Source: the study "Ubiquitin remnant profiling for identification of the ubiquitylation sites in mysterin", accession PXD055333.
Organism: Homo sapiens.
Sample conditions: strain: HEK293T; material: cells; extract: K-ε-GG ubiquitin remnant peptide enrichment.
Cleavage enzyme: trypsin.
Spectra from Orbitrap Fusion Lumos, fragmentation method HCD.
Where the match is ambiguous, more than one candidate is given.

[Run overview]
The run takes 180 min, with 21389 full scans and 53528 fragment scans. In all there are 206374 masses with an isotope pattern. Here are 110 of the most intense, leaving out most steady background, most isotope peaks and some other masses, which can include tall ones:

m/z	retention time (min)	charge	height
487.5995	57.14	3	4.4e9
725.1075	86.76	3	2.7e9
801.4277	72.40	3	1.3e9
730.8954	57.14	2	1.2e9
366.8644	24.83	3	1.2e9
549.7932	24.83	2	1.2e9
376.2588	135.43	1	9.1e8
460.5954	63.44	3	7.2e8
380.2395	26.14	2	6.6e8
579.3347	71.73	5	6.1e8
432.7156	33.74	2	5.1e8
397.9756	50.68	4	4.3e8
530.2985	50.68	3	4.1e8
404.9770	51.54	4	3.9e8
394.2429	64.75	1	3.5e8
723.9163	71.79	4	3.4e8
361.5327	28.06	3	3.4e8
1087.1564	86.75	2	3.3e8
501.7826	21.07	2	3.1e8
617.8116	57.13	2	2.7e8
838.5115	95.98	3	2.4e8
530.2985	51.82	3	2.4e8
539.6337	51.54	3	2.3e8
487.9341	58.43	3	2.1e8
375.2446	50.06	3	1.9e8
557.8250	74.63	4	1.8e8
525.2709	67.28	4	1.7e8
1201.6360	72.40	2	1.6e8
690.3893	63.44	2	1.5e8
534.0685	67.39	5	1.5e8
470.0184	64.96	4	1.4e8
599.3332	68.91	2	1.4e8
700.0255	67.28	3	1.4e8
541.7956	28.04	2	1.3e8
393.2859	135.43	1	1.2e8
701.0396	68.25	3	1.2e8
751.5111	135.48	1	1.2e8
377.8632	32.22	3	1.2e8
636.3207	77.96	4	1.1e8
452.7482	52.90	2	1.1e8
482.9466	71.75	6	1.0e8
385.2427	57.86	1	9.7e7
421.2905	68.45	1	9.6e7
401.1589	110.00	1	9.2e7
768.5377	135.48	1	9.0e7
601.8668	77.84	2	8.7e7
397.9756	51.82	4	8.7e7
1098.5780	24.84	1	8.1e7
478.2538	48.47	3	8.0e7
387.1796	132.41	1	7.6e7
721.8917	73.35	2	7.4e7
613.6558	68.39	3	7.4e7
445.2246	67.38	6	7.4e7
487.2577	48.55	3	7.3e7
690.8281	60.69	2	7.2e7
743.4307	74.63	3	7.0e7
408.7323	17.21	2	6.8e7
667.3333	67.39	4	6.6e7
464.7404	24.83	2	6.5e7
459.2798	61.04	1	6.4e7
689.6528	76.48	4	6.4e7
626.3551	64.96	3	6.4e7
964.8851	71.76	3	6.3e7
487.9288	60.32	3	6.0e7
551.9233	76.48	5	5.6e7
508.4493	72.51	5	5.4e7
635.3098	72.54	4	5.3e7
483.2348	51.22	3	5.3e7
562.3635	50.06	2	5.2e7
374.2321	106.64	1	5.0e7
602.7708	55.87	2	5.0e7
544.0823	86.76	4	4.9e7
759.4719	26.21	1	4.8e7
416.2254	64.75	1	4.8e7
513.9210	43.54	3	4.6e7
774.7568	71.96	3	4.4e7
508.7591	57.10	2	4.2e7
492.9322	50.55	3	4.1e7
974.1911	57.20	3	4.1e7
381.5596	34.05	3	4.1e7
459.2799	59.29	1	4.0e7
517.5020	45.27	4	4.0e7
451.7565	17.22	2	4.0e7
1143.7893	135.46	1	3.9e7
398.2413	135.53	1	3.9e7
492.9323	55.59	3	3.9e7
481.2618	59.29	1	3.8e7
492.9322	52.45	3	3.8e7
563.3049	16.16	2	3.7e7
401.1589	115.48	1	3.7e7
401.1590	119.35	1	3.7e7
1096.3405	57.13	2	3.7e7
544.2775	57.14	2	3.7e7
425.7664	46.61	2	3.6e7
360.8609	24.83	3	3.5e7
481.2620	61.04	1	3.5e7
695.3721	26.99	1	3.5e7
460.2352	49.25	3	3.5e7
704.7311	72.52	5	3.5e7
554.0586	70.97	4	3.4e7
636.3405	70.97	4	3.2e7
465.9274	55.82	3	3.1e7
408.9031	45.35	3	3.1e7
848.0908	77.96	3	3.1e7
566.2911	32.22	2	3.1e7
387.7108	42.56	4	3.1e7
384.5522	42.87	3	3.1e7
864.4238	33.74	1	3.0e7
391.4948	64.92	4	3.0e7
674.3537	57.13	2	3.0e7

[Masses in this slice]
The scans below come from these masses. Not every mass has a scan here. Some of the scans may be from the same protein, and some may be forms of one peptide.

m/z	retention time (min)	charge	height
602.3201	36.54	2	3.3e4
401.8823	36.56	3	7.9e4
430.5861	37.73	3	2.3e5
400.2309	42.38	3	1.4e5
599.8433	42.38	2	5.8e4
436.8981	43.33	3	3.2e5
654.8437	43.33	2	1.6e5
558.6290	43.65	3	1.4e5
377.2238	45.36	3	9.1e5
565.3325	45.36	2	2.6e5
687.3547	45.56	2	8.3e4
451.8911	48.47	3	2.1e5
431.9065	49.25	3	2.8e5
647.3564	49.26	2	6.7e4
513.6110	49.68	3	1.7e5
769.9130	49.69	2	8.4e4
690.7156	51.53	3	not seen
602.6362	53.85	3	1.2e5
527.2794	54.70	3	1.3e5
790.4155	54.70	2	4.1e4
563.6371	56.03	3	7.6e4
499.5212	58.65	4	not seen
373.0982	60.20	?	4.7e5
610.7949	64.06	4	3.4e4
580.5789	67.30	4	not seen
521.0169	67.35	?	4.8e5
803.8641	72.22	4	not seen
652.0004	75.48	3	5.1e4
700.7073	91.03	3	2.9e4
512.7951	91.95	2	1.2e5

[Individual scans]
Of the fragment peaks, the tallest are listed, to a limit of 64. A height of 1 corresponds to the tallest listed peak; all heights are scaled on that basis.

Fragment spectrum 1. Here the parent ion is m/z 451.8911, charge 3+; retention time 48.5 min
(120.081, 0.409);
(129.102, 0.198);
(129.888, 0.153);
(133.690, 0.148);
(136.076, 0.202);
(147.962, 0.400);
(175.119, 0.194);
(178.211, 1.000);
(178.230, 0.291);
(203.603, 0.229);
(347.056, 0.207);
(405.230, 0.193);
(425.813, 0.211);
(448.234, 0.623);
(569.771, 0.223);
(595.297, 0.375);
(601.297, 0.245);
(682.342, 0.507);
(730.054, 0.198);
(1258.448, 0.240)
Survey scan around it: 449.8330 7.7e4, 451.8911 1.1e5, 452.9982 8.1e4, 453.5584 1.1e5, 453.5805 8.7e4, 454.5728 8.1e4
Best candidate: K(+114.04)ETGAASFLC(+57.02)R
Estimated probability: 99%
Other candidates: n/a
Labelled peaks: 120.081 (Imm-F), 175.119 (y1), 448.234 (y3), 595.297 (y4), 601.297 (b5), 682.342 (y5)

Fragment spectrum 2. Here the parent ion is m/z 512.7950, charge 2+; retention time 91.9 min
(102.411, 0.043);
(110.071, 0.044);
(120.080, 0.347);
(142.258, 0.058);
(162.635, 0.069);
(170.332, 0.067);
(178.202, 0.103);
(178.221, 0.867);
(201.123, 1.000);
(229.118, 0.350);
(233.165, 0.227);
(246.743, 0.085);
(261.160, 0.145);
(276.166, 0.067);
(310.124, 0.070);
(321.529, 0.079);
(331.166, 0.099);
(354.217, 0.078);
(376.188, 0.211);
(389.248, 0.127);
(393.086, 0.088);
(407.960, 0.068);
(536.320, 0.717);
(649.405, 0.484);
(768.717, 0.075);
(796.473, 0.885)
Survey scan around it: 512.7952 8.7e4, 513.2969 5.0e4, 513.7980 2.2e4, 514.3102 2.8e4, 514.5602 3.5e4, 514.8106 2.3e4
Best candidate: DIFLFITR
Estimated probability: 99%
Other candidates: n/a
Labelled peaks: 120.080 (Imm-F), 201.123 (a2), 229.118 (b2), 233.165 (internal IF-CO), 261.160 (internal IF), 276.166 (y2), 376.188 (b3), 389.248 (y3), 536.320 (y4), 649.405 (y5), 796.473 (y6)

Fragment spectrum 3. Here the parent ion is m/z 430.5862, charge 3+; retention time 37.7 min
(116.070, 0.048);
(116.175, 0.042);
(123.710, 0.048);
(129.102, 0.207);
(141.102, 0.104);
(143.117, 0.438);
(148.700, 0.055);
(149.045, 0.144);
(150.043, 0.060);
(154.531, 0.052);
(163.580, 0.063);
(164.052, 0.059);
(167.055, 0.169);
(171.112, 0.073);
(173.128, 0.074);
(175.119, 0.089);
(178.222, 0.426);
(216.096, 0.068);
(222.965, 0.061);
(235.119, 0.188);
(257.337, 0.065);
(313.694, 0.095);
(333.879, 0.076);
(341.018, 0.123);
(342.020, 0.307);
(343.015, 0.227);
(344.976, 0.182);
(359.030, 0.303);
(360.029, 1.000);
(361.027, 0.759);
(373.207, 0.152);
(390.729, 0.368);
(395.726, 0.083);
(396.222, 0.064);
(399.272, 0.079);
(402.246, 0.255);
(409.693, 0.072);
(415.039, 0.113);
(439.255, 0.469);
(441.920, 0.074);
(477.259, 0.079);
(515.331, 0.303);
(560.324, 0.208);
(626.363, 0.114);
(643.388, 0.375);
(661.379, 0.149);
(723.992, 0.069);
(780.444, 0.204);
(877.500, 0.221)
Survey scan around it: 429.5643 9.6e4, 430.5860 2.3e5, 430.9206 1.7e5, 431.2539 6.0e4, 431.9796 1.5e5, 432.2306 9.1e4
Best candidate: AVK(+114.04)PHQIGGIR
Estimated probability: 99%
Other candidates: n/a
Labelled peaks: 143.117 (a2), 171.112 (b2), 175.119 (y1), 390.729 (y7++), 396.222 (b3-NH3), 402.246 (y4), 439.255 (y8++), 477.259 (internal K(+114.04)PH), 515.331 (y5), 560.324 (y9++), 626.363 (y6-NH3), 643.388 (y6), 780.444 (y7), 877.500 (y8)

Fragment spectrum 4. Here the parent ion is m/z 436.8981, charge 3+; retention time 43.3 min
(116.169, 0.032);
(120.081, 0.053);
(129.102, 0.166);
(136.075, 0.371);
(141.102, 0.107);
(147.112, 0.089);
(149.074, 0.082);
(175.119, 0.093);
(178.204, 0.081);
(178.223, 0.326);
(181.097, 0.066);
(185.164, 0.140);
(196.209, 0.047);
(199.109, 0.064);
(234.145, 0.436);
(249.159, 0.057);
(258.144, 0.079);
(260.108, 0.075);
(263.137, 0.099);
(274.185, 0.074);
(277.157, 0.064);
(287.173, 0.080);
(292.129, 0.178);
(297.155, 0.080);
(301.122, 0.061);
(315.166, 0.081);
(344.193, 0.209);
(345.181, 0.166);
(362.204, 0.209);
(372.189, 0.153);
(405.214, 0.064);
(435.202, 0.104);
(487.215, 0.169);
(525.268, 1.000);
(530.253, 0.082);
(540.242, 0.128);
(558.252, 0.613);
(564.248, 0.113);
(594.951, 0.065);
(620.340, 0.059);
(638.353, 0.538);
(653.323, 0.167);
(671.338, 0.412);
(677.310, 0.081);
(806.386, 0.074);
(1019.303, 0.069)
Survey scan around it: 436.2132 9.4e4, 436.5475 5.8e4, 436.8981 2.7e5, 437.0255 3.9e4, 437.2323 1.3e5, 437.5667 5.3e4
Best candidate: K(+114.04)EDALLYQSK
Estimated probability: 99%
Other candidates: n/a
Labelled peaks: 129.102 (y1-H2O), 136.075 (Imm-Y), 147.112 (y1), 234.145 (y2), 249.159 (internal LY-CO), 263.137 (y4++), 277.157 (internal LY), 292.129 (internal YQ), 344.193 (a2), 345.181 (y3-NH3), 362.204 (y3), 372.189 (b2), 405.214 (internal LYQ), 487.215 (b3), 525.268 (y4), 540.242 (b4-H2O), 558.252 (b4), 620.340 (y5-H2O), 638.353 (y5), 653.323 (b5-H2O), 671.338 (b5)

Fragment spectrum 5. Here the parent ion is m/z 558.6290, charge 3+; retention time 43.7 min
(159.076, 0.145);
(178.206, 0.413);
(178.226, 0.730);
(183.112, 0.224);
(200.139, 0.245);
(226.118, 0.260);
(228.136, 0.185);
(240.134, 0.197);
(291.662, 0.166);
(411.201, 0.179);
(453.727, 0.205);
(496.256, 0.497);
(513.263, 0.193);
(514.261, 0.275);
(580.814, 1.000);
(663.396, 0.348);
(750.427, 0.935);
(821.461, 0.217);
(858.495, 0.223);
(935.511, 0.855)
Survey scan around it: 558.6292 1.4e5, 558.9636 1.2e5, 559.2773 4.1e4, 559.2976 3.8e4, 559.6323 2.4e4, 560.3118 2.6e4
Best candidate: QVTGQPQNASFVK(+114.04)R
Estimated probability: 90%
Other candidates: n/a
Labelled peaks: 159.076 (internal TG), 200.139 (a2), 226.118 (internal QP), 228.136 (b2), 411.201 (internal GQPQ), 496.256 (b5-H2O), 514.261 (b5), 580.814 (y9++), 663.396 (y4), 750.427 (y5), 821.461 (y6), 935.511 (y7)

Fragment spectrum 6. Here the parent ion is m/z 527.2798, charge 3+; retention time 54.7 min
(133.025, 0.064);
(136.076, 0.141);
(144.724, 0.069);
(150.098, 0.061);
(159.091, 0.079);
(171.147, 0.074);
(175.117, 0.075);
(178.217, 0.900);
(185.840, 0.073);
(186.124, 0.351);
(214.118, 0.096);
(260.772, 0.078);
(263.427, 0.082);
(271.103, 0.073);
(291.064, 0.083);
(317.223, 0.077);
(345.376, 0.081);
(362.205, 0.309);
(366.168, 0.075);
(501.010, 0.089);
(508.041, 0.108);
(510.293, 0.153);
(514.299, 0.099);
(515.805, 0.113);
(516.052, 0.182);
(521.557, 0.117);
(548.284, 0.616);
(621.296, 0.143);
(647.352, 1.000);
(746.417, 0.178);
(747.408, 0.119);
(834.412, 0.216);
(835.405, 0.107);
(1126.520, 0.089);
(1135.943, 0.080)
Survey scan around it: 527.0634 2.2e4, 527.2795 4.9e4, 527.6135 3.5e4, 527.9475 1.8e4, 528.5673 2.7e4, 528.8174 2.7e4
Best candidate: NVK(+114.04)TNYVVWGTGK
Estimated probability: 90%
Other candidates: n/a
Labelled peaks: 136.076 (Imm-Y), 159.091 (Imm-W), 186.124 (a2), 214.118 (b2), 362.205 (y4), 548.284 (y5), 621.296 (internal K(+114.04)TNY), 647.352 (y6), 746.417 (y7), 834.412 (b6)

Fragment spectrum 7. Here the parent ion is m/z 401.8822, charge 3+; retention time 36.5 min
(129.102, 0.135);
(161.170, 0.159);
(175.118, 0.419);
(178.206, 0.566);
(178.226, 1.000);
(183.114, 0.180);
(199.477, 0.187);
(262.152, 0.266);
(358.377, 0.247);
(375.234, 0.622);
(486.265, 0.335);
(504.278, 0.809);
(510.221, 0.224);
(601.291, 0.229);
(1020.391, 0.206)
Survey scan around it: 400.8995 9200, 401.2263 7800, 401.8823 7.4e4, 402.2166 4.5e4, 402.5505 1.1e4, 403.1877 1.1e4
Best candidate: TK(+114.04)QEVEISR
Estimated probability: 99%
Other candidates: n/a
Labelled peaks: 175.118 (y1), 262.152 (y2), 375.234 (y3), 486.265 (y4-H2O), 504.278 (y4), 601.291 (b4)

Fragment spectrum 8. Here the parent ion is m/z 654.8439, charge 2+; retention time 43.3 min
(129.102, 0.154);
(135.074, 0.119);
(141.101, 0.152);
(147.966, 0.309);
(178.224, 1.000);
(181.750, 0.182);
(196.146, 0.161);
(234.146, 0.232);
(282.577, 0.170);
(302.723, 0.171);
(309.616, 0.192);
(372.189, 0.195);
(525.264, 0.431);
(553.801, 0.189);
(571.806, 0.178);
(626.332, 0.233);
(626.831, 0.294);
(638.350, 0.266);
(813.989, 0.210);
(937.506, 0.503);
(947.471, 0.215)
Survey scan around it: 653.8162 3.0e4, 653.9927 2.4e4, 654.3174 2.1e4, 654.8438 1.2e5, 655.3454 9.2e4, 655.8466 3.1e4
Same neutral mass as scan 4, in a different charge state and at about the same time. Shared peaks include that scan's b2, y2, y4 and y5.
Best candidate: K(+114.04)EDALLYQSK
Estimated probability: 99%
Other candidates: n/a
Labelled peaks: 129.102 (y1-H2O), 234.146 (y2), 372.189 (b2), 525.264 (y4), 638.350 (y5), 937.506 (y8), 947.471 (b7)

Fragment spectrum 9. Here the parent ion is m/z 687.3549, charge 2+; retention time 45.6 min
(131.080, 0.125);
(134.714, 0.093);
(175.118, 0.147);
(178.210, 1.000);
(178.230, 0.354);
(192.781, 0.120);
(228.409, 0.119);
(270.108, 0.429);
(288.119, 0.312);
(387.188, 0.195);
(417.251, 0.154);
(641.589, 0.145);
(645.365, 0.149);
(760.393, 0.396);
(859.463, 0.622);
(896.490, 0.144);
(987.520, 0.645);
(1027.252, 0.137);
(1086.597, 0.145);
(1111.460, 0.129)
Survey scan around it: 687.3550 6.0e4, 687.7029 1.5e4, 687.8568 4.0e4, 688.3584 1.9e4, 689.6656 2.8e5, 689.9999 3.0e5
Best candidate: GTEVQVDDIK(+114.04)R
Estimated probability: 99%
Other candidates: n/a
Labelled peaks: 131.080 (a2), 175.118 (y1), 270.108 (b3-H2O), 288.119 (b3), 387.188 (b4), 417.251 (y2), 645.365 (y4), 760.393 (y5), 859.463 (y6), 987.520 (y7), 1086.597 (y8)

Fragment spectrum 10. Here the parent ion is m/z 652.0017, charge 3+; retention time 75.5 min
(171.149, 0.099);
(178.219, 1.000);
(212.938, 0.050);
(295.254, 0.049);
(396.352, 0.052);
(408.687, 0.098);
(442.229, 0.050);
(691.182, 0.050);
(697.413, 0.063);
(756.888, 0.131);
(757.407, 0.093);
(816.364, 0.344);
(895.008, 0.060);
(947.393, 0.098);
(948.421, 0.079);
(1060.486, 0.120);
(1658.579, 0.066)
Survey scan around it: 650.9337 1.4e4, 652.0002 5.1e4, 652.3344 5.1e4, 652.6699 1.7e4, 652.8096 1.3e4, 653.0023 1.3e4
Best candidate: VVDQPLK(+114.04)LMPQDWDR
Estimated probability: 90%
Other candidates: n/a
Labelled peaks: 171.149 (a2), 408.687 (y6++), 442.229 (b4), 756.888 (y11++), 816.364 (y6), 947.393 (y7), 1060.486 (y8)

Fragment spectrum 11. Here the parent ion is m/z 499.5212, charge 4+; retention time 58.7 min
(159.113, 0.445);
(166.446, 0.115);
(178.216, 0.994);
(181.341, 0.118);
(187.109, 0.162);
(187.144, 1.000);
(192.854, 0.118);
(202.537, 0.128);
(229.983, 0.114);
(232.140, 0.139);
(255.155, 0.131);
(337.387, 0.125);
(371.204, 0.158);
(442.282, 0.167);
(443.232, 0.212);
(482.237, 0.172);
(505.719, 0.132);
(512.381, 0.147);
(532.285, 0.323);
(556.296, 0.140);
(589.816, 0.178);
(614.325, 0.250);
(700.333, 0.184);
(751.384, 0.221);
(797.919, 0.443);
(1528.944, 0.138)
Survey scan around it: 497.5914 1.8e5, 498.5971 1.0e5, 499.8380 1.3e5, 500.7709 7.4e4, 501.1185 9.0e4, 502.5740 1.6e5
Best candidate: TLSVSSK(+114.04)NISLHGDGPLR
Estimated probability: 90%
Other candidates: n/a
Labelled peaks: 187.144 (a2), 442.282 (y4), 532.285 (y14+++), 589.816 (y11++), 614.325 (y6), 751.384 (y7), 797.919 (y14++)

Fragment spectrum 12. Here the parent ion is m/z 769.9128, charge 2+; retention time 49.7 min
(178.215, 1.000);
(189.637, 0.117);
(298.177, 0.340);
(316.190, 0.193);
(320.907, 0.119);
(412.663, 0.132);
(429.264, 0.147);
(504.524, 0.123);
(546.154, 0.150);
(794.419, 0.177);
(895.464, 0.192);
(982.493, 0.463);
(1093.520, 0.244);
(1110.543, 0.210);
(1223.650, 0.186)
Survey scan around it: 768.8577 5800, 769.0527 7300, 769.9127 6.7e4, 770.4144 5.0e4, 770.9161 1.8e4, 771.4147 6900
Best candidate: TTILQSTGK(+114.04)NFSK
Estimated probability: 85%
Other candidates: none of these, 15%
Labelled peaks: 298.177 (b3-H2O), 316.190 (b3), 429.264 (b4), 794.419 (y6), 895.464 (y7), 982.493 (y8), 1093.520 (y9-NH3), 1110.543 (y9), 1223.650 (y10)

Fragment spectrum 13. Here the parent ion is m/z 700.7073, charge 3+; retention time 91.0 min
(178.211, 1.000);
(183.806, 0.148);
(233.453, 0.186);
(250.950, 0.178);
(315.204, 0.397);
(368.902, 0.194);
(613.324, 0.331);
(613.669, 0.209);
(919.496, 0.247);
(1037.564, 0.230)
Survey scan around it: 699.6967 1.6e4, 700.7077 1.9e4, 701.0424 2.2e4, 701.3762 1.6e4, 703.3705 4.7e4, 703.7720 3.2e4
Best candidate: YVHGIAVHWYLDFLAPAK
Estimated probability: 60%
Other candidates: none of these, 40%
Labelled peaks: 315.204 (y3), 919.496 (y16++), 1037.564 (y9)

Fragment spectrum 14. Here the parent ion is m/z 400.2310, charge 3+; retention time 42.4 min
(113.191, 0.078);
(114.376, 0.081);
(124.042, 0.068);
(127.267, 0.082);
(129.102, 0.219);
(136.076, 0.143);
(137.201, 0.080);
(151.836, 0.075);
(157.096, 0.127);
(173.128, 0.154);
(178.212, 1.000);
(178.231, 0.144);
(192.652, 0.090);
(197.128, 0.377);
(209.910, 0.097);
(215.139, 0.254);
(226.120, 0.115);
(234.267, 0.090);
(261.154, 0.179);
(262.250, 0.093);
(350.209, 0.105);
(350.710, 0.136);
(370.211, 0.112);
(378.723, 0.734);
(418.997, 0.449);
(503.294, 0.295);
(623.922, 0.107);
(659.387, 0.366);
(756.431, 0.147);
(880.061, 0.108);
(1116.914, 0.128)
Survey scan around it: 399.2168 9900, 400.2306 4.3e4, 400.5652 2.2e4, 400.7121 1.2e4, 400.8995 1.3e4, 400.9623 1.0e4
Best candidate: ELLSPGVK(+114.04)NK
Estimated probability: 90%
Other candidates: n/a
Labelled peaks: 129.102 (y1-H2O), 215.139 (a2), 261.154 (y2), 370.211 (y6-NH3++), 378.723 (y6++), 503.294 (y3), 659.387 (y5), 756.431 (y6)

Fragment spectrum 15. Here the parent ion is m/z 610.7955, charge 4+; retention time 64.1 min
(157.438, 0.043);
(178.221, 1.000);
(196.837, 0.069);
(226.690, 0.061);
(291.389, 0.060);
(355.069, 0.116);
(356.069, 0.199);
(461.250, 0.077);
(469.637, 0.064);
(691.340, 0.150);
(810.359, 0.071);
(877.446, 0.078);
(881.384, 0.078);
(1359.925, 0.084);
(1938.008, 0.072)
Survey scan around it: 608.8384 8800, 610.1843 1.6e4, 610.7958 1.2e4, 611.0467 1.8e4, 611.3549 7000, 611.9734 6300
Best candidate: IDTMGTYHGMTLK(+114.04)SVTEGASAR
Estimated probability: 60%
Other candidates: none of these, 40%
Labelled peaks: 461.250 (y5), 691.340 (y7), 877.446 (y9)

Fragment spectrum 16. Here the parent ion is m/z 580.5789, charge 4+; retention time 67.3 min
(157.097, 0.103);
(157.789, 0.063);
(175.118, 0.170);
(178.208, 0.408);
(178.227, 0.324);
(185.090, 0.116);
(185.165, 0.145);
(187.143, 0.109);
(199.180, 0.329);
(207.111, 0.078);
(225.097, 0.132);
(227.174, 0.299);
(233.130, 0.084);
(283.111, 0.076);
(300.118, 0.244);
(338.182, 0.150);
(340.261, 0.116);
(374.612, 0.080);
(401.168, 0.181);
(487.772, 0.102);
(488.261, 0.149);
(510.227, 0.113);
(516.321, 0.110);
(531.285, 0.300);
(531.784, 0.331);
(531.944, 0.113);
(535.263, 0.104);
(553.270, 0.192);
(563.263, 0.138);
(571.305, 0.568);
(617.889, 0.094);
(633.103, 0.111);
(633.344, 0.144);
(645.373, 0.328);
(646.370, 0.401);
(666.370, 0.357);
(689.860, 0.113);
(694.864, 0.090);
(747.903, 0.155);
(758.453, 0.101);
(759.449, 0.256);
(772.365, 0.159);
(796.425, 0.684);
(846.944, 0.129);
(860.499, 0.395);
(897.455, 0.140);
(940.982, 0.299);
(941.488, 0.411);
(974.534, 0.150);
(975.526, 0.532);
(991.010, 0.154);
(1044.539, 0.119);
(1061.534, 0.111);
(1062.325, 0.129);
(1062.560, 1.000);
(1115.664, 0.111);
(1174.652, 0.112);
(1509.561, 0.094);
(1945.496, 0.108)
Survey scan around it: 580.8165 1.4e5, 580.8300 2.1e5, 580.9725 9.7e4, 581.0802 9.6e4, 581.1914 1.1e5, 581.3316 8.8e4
Best candidate: LLIVSTTPYSEKDTK(+114.04)QILR
Estimated probability: 75%
Other candidates: LLIVSTTPYSEK(+114.04)DTKQILR, 25%
Labelled peaks, assuming the first: 175.118 (y1), 199.180 (a2), 227.174 (b2), 340.261 (b3), 531.285 (y12+++), 666.370 (y10++), 747.903 (y11++), 796.425 (y12++), 846.944 (y13++), 940.982 (y15++), 941.488 (y15++ iso1), 1115.664 (y8)

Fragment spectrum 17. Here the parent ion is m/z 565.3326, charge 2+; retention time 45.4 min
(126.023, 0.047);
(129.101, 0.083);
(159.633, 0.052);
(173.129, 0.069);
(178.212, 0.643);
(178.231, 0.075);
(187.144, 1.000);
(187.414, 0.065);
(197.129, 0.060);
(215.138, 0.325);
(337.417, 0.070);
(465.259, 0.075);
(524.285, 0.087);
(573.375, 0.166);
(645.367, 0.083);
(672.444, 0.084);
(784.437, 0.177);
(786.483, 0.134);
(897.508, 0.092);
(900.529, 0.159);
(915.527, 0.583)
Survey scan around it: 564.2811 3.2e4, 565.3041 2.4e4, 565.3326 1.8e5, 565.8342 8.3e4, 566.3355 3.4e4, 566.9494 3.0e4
Best candidate: TLENLLASIR
Estimated probability: 85%
Other candidates: none of these, 15%
Labelled peaks: 187.144 (a2), 197.129 (b2-H2O), 215.138 (b2), 672.444 (y6), 786.483 (y7), 897.508 (y8-H2O), 915.527 (y8)

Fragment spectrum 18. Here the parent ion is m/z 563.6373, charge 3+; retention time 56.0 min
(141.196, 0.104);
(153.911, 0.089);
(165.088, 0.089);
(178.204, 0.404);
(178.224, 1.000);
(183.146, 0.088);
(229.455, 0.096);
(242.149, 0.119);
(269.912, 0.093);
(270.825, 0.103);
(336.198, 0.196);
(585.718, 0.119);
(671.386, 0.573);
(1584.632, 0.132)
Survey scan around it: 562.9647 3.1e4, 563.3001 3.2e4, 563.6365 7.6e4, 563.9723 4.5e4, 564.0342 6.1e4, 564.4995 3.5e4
Best candidate: LQELEK(+114.04)YPGIQTR
Estimated probability: 60%
Other candidates: none of these, 40%
Labelled peaks: 242.149 (b2), 336.198 (y6++), 671.386 (y6)

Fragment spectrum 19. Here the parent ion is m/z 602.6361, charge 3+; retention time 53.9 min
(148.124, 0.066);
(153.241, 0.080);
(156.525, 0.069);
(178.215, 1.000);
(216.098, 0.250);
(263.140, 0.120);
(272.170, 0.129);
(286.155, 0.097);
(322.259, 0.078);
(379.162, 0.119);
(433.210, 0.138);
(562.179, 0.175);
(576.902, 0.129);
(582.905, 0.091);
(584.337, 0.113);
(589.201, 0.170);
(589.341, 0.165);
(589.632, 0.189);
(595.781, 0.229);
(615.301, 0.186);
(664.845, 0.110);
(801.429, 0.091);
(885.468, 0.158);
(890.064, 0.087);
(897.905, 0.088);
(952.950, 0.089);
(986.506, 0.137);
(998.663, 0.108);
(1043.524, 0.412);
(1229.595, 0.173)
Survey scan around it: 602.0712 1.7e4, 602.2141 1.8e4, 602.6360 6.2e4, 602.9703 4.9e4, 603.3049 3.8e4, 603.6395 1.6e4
Best candidate: TNYVVWGTGK(+114.04)EGQPR
Estimated probability: 99%
Other candidates: n/a
Labelled peaks: 216.098 (b2), 272.170 (y2), 379.162 (b3), 615.301 (y10++), 664.845 (y11++), 885.468 (y7), 986.506 (y8), 1043.524 (y9), 1229.595 (y10)

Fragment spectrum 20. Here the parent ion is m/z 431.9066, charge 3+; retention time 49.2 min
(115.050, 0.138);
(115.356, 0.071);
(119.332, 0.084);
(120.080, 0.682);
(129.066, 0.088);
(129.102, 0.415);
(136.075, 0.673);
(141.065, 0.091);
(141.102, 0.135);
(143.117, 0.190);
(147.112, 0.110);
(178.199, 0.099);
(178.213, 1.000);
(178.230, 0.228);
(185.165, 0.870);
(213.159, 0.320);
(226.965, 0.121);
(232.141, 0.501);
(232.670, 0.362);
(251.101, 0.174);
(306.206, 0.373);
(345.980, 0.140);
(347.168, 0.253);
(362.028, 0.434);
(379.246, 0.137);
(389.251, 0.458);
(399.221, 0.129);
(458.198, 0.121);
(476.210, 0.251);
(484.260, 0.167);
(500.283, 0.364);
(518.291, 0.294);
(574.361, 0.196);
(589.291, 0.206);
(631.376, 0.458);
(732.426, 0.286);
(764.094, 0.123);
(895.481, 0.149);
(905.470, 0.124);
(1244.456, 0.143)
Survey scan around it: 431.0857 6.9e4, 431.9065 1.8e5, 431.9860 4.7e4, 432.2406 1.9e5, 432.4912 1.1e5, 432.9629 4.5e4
Best candidate: LVADYTLEK(+114.04)K
Estimated probability: 99%
Other candidates: n/a
Labelled peaks: 129.102 (y1-H2O), 136.075 (Imm-Y), 147.112 (y1), 185.165 (a2), 213.159 (b2), 389.251 (y2), 399.221 (b4), 500.283 (y3-H2O), 518.291 (y3), 631.376 (y4), 732.426 (y5), 895.481 (y6), 905.470 (b8)

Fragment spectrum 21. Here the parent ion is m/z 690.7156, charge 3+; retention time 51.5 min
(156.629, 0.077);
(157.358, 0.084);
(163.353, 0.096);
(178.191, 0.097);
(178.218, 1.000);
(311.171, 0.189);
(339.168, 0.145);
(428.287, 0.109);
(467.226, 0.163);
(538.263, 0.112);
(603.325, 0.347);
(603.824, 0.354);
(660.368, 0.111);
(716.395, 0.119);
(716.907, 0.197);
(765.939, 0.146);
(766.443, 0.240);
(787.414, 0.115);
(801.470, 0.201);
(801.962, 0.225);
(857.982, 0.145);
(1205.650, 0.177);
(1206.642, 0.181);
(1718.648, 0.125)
Best candidate: no peptide assigned

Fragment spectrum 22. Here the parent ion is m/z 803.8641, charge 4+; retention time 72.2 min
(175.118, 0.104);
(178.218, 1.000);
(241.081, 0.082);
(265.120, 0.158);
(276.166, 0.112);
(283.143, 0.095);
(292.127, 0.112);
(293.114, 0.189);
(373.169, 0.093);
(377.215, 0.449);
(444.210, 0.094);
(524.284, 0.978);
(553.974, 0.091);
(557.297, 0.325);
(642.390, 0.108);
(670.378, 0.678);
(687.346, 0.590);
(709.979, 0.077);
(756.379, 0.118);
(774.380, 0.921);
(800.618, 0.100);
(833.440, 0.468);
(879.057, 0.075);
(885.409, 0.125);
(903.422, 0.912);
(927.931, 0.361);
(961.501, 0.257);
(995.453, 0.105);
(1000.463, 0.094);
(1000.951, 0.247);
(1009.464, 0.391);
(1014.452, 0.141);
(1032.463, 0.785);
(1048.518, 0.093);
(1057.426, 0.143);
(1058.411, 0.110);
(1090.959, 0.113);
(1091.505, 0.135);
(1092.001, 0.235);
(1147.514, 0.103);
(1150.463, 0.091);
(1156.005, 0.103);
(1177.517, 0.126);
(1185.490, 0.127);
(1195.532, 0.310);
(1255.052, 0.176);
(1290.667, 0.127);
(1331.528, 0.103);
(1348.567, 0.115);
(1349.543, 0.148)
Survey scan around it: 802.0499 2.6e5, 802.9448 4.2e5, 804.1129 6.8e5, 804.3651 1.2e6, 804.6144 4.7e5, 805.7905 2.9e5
Best candidate: KEDALLYQSK(+114.04)GYNDDYYEESYFTTR
Estimated probability: 99%
Other candidates: n/a
Labelled peaks: 175.118 (y1), 265.120 (internal YE-CO), 276.166 (y2), 292.127 (internal YQ), 293.114 (internal YE), 373.169 (b3), 377.215 (y3), 444.210 (b4), 524.284 (y4), 557.297 (b5), 670.378 (b6), 687.346 (y5), 774.380 (y6), 833.440 (b7), 885.409 (y7-H2O), 903.422 (y7), 927.931 (b15++), 961.501 (b8), 1000.463 (b16-H2O++), 1000.951 (b16-NH3++), 1009.464 (b16++), 1014.452 (y8-H2O), 1032.463 (y8), 1048.518 (b9), 1177.517 (y9-H2O), 1195.532 (y9), 1255.052 (b20-NH3++), 1290.667 (b10)

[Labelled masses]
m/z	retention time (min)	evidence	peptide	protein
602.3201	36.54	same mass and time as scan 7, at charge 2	TK(+114.04)QEVEISR	USP10
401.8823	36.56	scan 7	TK(+114.04)QEVEISR	USP10
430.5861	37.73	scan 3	AVK(+114.04)PHQIGGIR	RAD54L2
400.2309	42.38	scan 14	ELLSPGVK(+114.04)NK	USP10
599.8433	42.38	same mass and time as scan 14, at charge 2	ELLSPGVK(+114.04)NK	USP10
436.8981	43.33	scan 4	K(+114.04)EDALLYQSK	EMD
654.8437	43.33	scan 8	K(+114.04)EDALLYQSK	EMD
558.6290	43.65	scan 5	QVTGQPQNASFVK(+114.04)R	TOR1AIP1
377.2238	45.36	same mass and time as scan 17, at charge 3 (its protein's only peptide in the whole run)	TLENLLASIR	CC2D1A (rests on one peptide)
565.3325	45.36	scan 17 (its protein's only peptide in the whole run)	TLENLLASIR	CC2D1A (rests on one peptide)
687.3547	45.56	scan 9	GTEVQVDDIK(+114.04)R	RUVBL2
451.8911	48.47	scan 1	K(+114.04)ETGAASFLC(+57.02)R	TPP2
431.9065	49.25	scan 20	LVADYTLEK(+114.04)K	RAD54L2
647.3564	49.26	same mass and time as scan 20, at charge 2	LVADYTLEK(+114.04)K	RAD54L2
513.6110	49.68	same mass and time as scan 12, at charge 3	TTILQSTGK(+114.04)NFSK	CDC73
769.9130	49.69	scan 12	TTILQSTGK(+114.04)NFSK	CDC73
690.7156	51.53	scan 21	unknown	-
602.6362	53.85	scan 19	TNYVVWGTGK(+114.04)EGQPR	CDC73
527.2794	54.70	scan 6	NVK(+114.04)TNYVVWGTGK	CDC73
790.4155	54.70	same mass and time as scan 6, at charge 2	NVK(+114.04)TNYVVWGTGK	CDC73
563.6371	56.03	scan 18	LQELEK(+114.04)YPGIQTR (uncertain)	BDH2, if the peptide is right
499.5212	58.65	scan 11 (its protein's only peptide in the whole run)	TLSVSSK(+114.04)NISLHGDGPLR	PELP1 (rests on one peptide)
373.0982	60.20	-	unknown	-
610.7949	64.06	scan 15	IDTMGTYHGMTLK(+114.04)SVTEGASAR (uncertain)	CDC73, if the peptide is right
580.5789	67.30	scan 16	LLIVSTTPYSEKDTK(+114.04)QILR (site uncertain)	RUVBL2
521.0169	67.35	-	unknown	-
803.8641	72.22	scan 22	KEDALLYQSK(+114.04)GYNDDYYEESYFTTR	EMD
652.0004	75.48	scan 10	VVDQPLK(+114.04)LMPQDWDR	CDC73
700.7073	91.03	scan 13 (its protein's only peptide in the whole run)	YVHGIAVHWYLDFLAPAK (uncertain)	GBA1, if the peptide is right (rests on one peptide)
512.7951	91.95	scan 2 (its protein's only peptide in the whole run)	DIFLFITR	PDS5A (rests on one peptide)

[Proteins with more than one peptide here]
- Scans 3 and 20: 2 peptides of Helicase ARIP4 (RAD54L2, Q9Y4B4). These scans cover residues 270-280 and 864-873 of its 1467 residues.
- Scans 4, 8 and 22: 2 peptides of Emerin (EMD, P50402). These scans cover residues 79-103 of its 254 residues.
- Scans 6, 10, 12 and 19: 4 peptides of Parafibromin (CDC73, Q6P1J9). These scans cover residues 35-52, 235-247 and 427-441 of its 531 residues. Scan 15 may belong here too.
- Scans 7 and 14: 2 peptides of Ubiquitin carboxyl-terminal hydrolase 10 (USP10, Q14694). These scans cover residues 663-671 and 715-724 of its 798 residues.
- Scans 9 and 16: 2 peptides of RuvB-like 2 (RUVBL2, Q9Y230). These scans cover residues 354-372 and 418-428 of its 463 residues.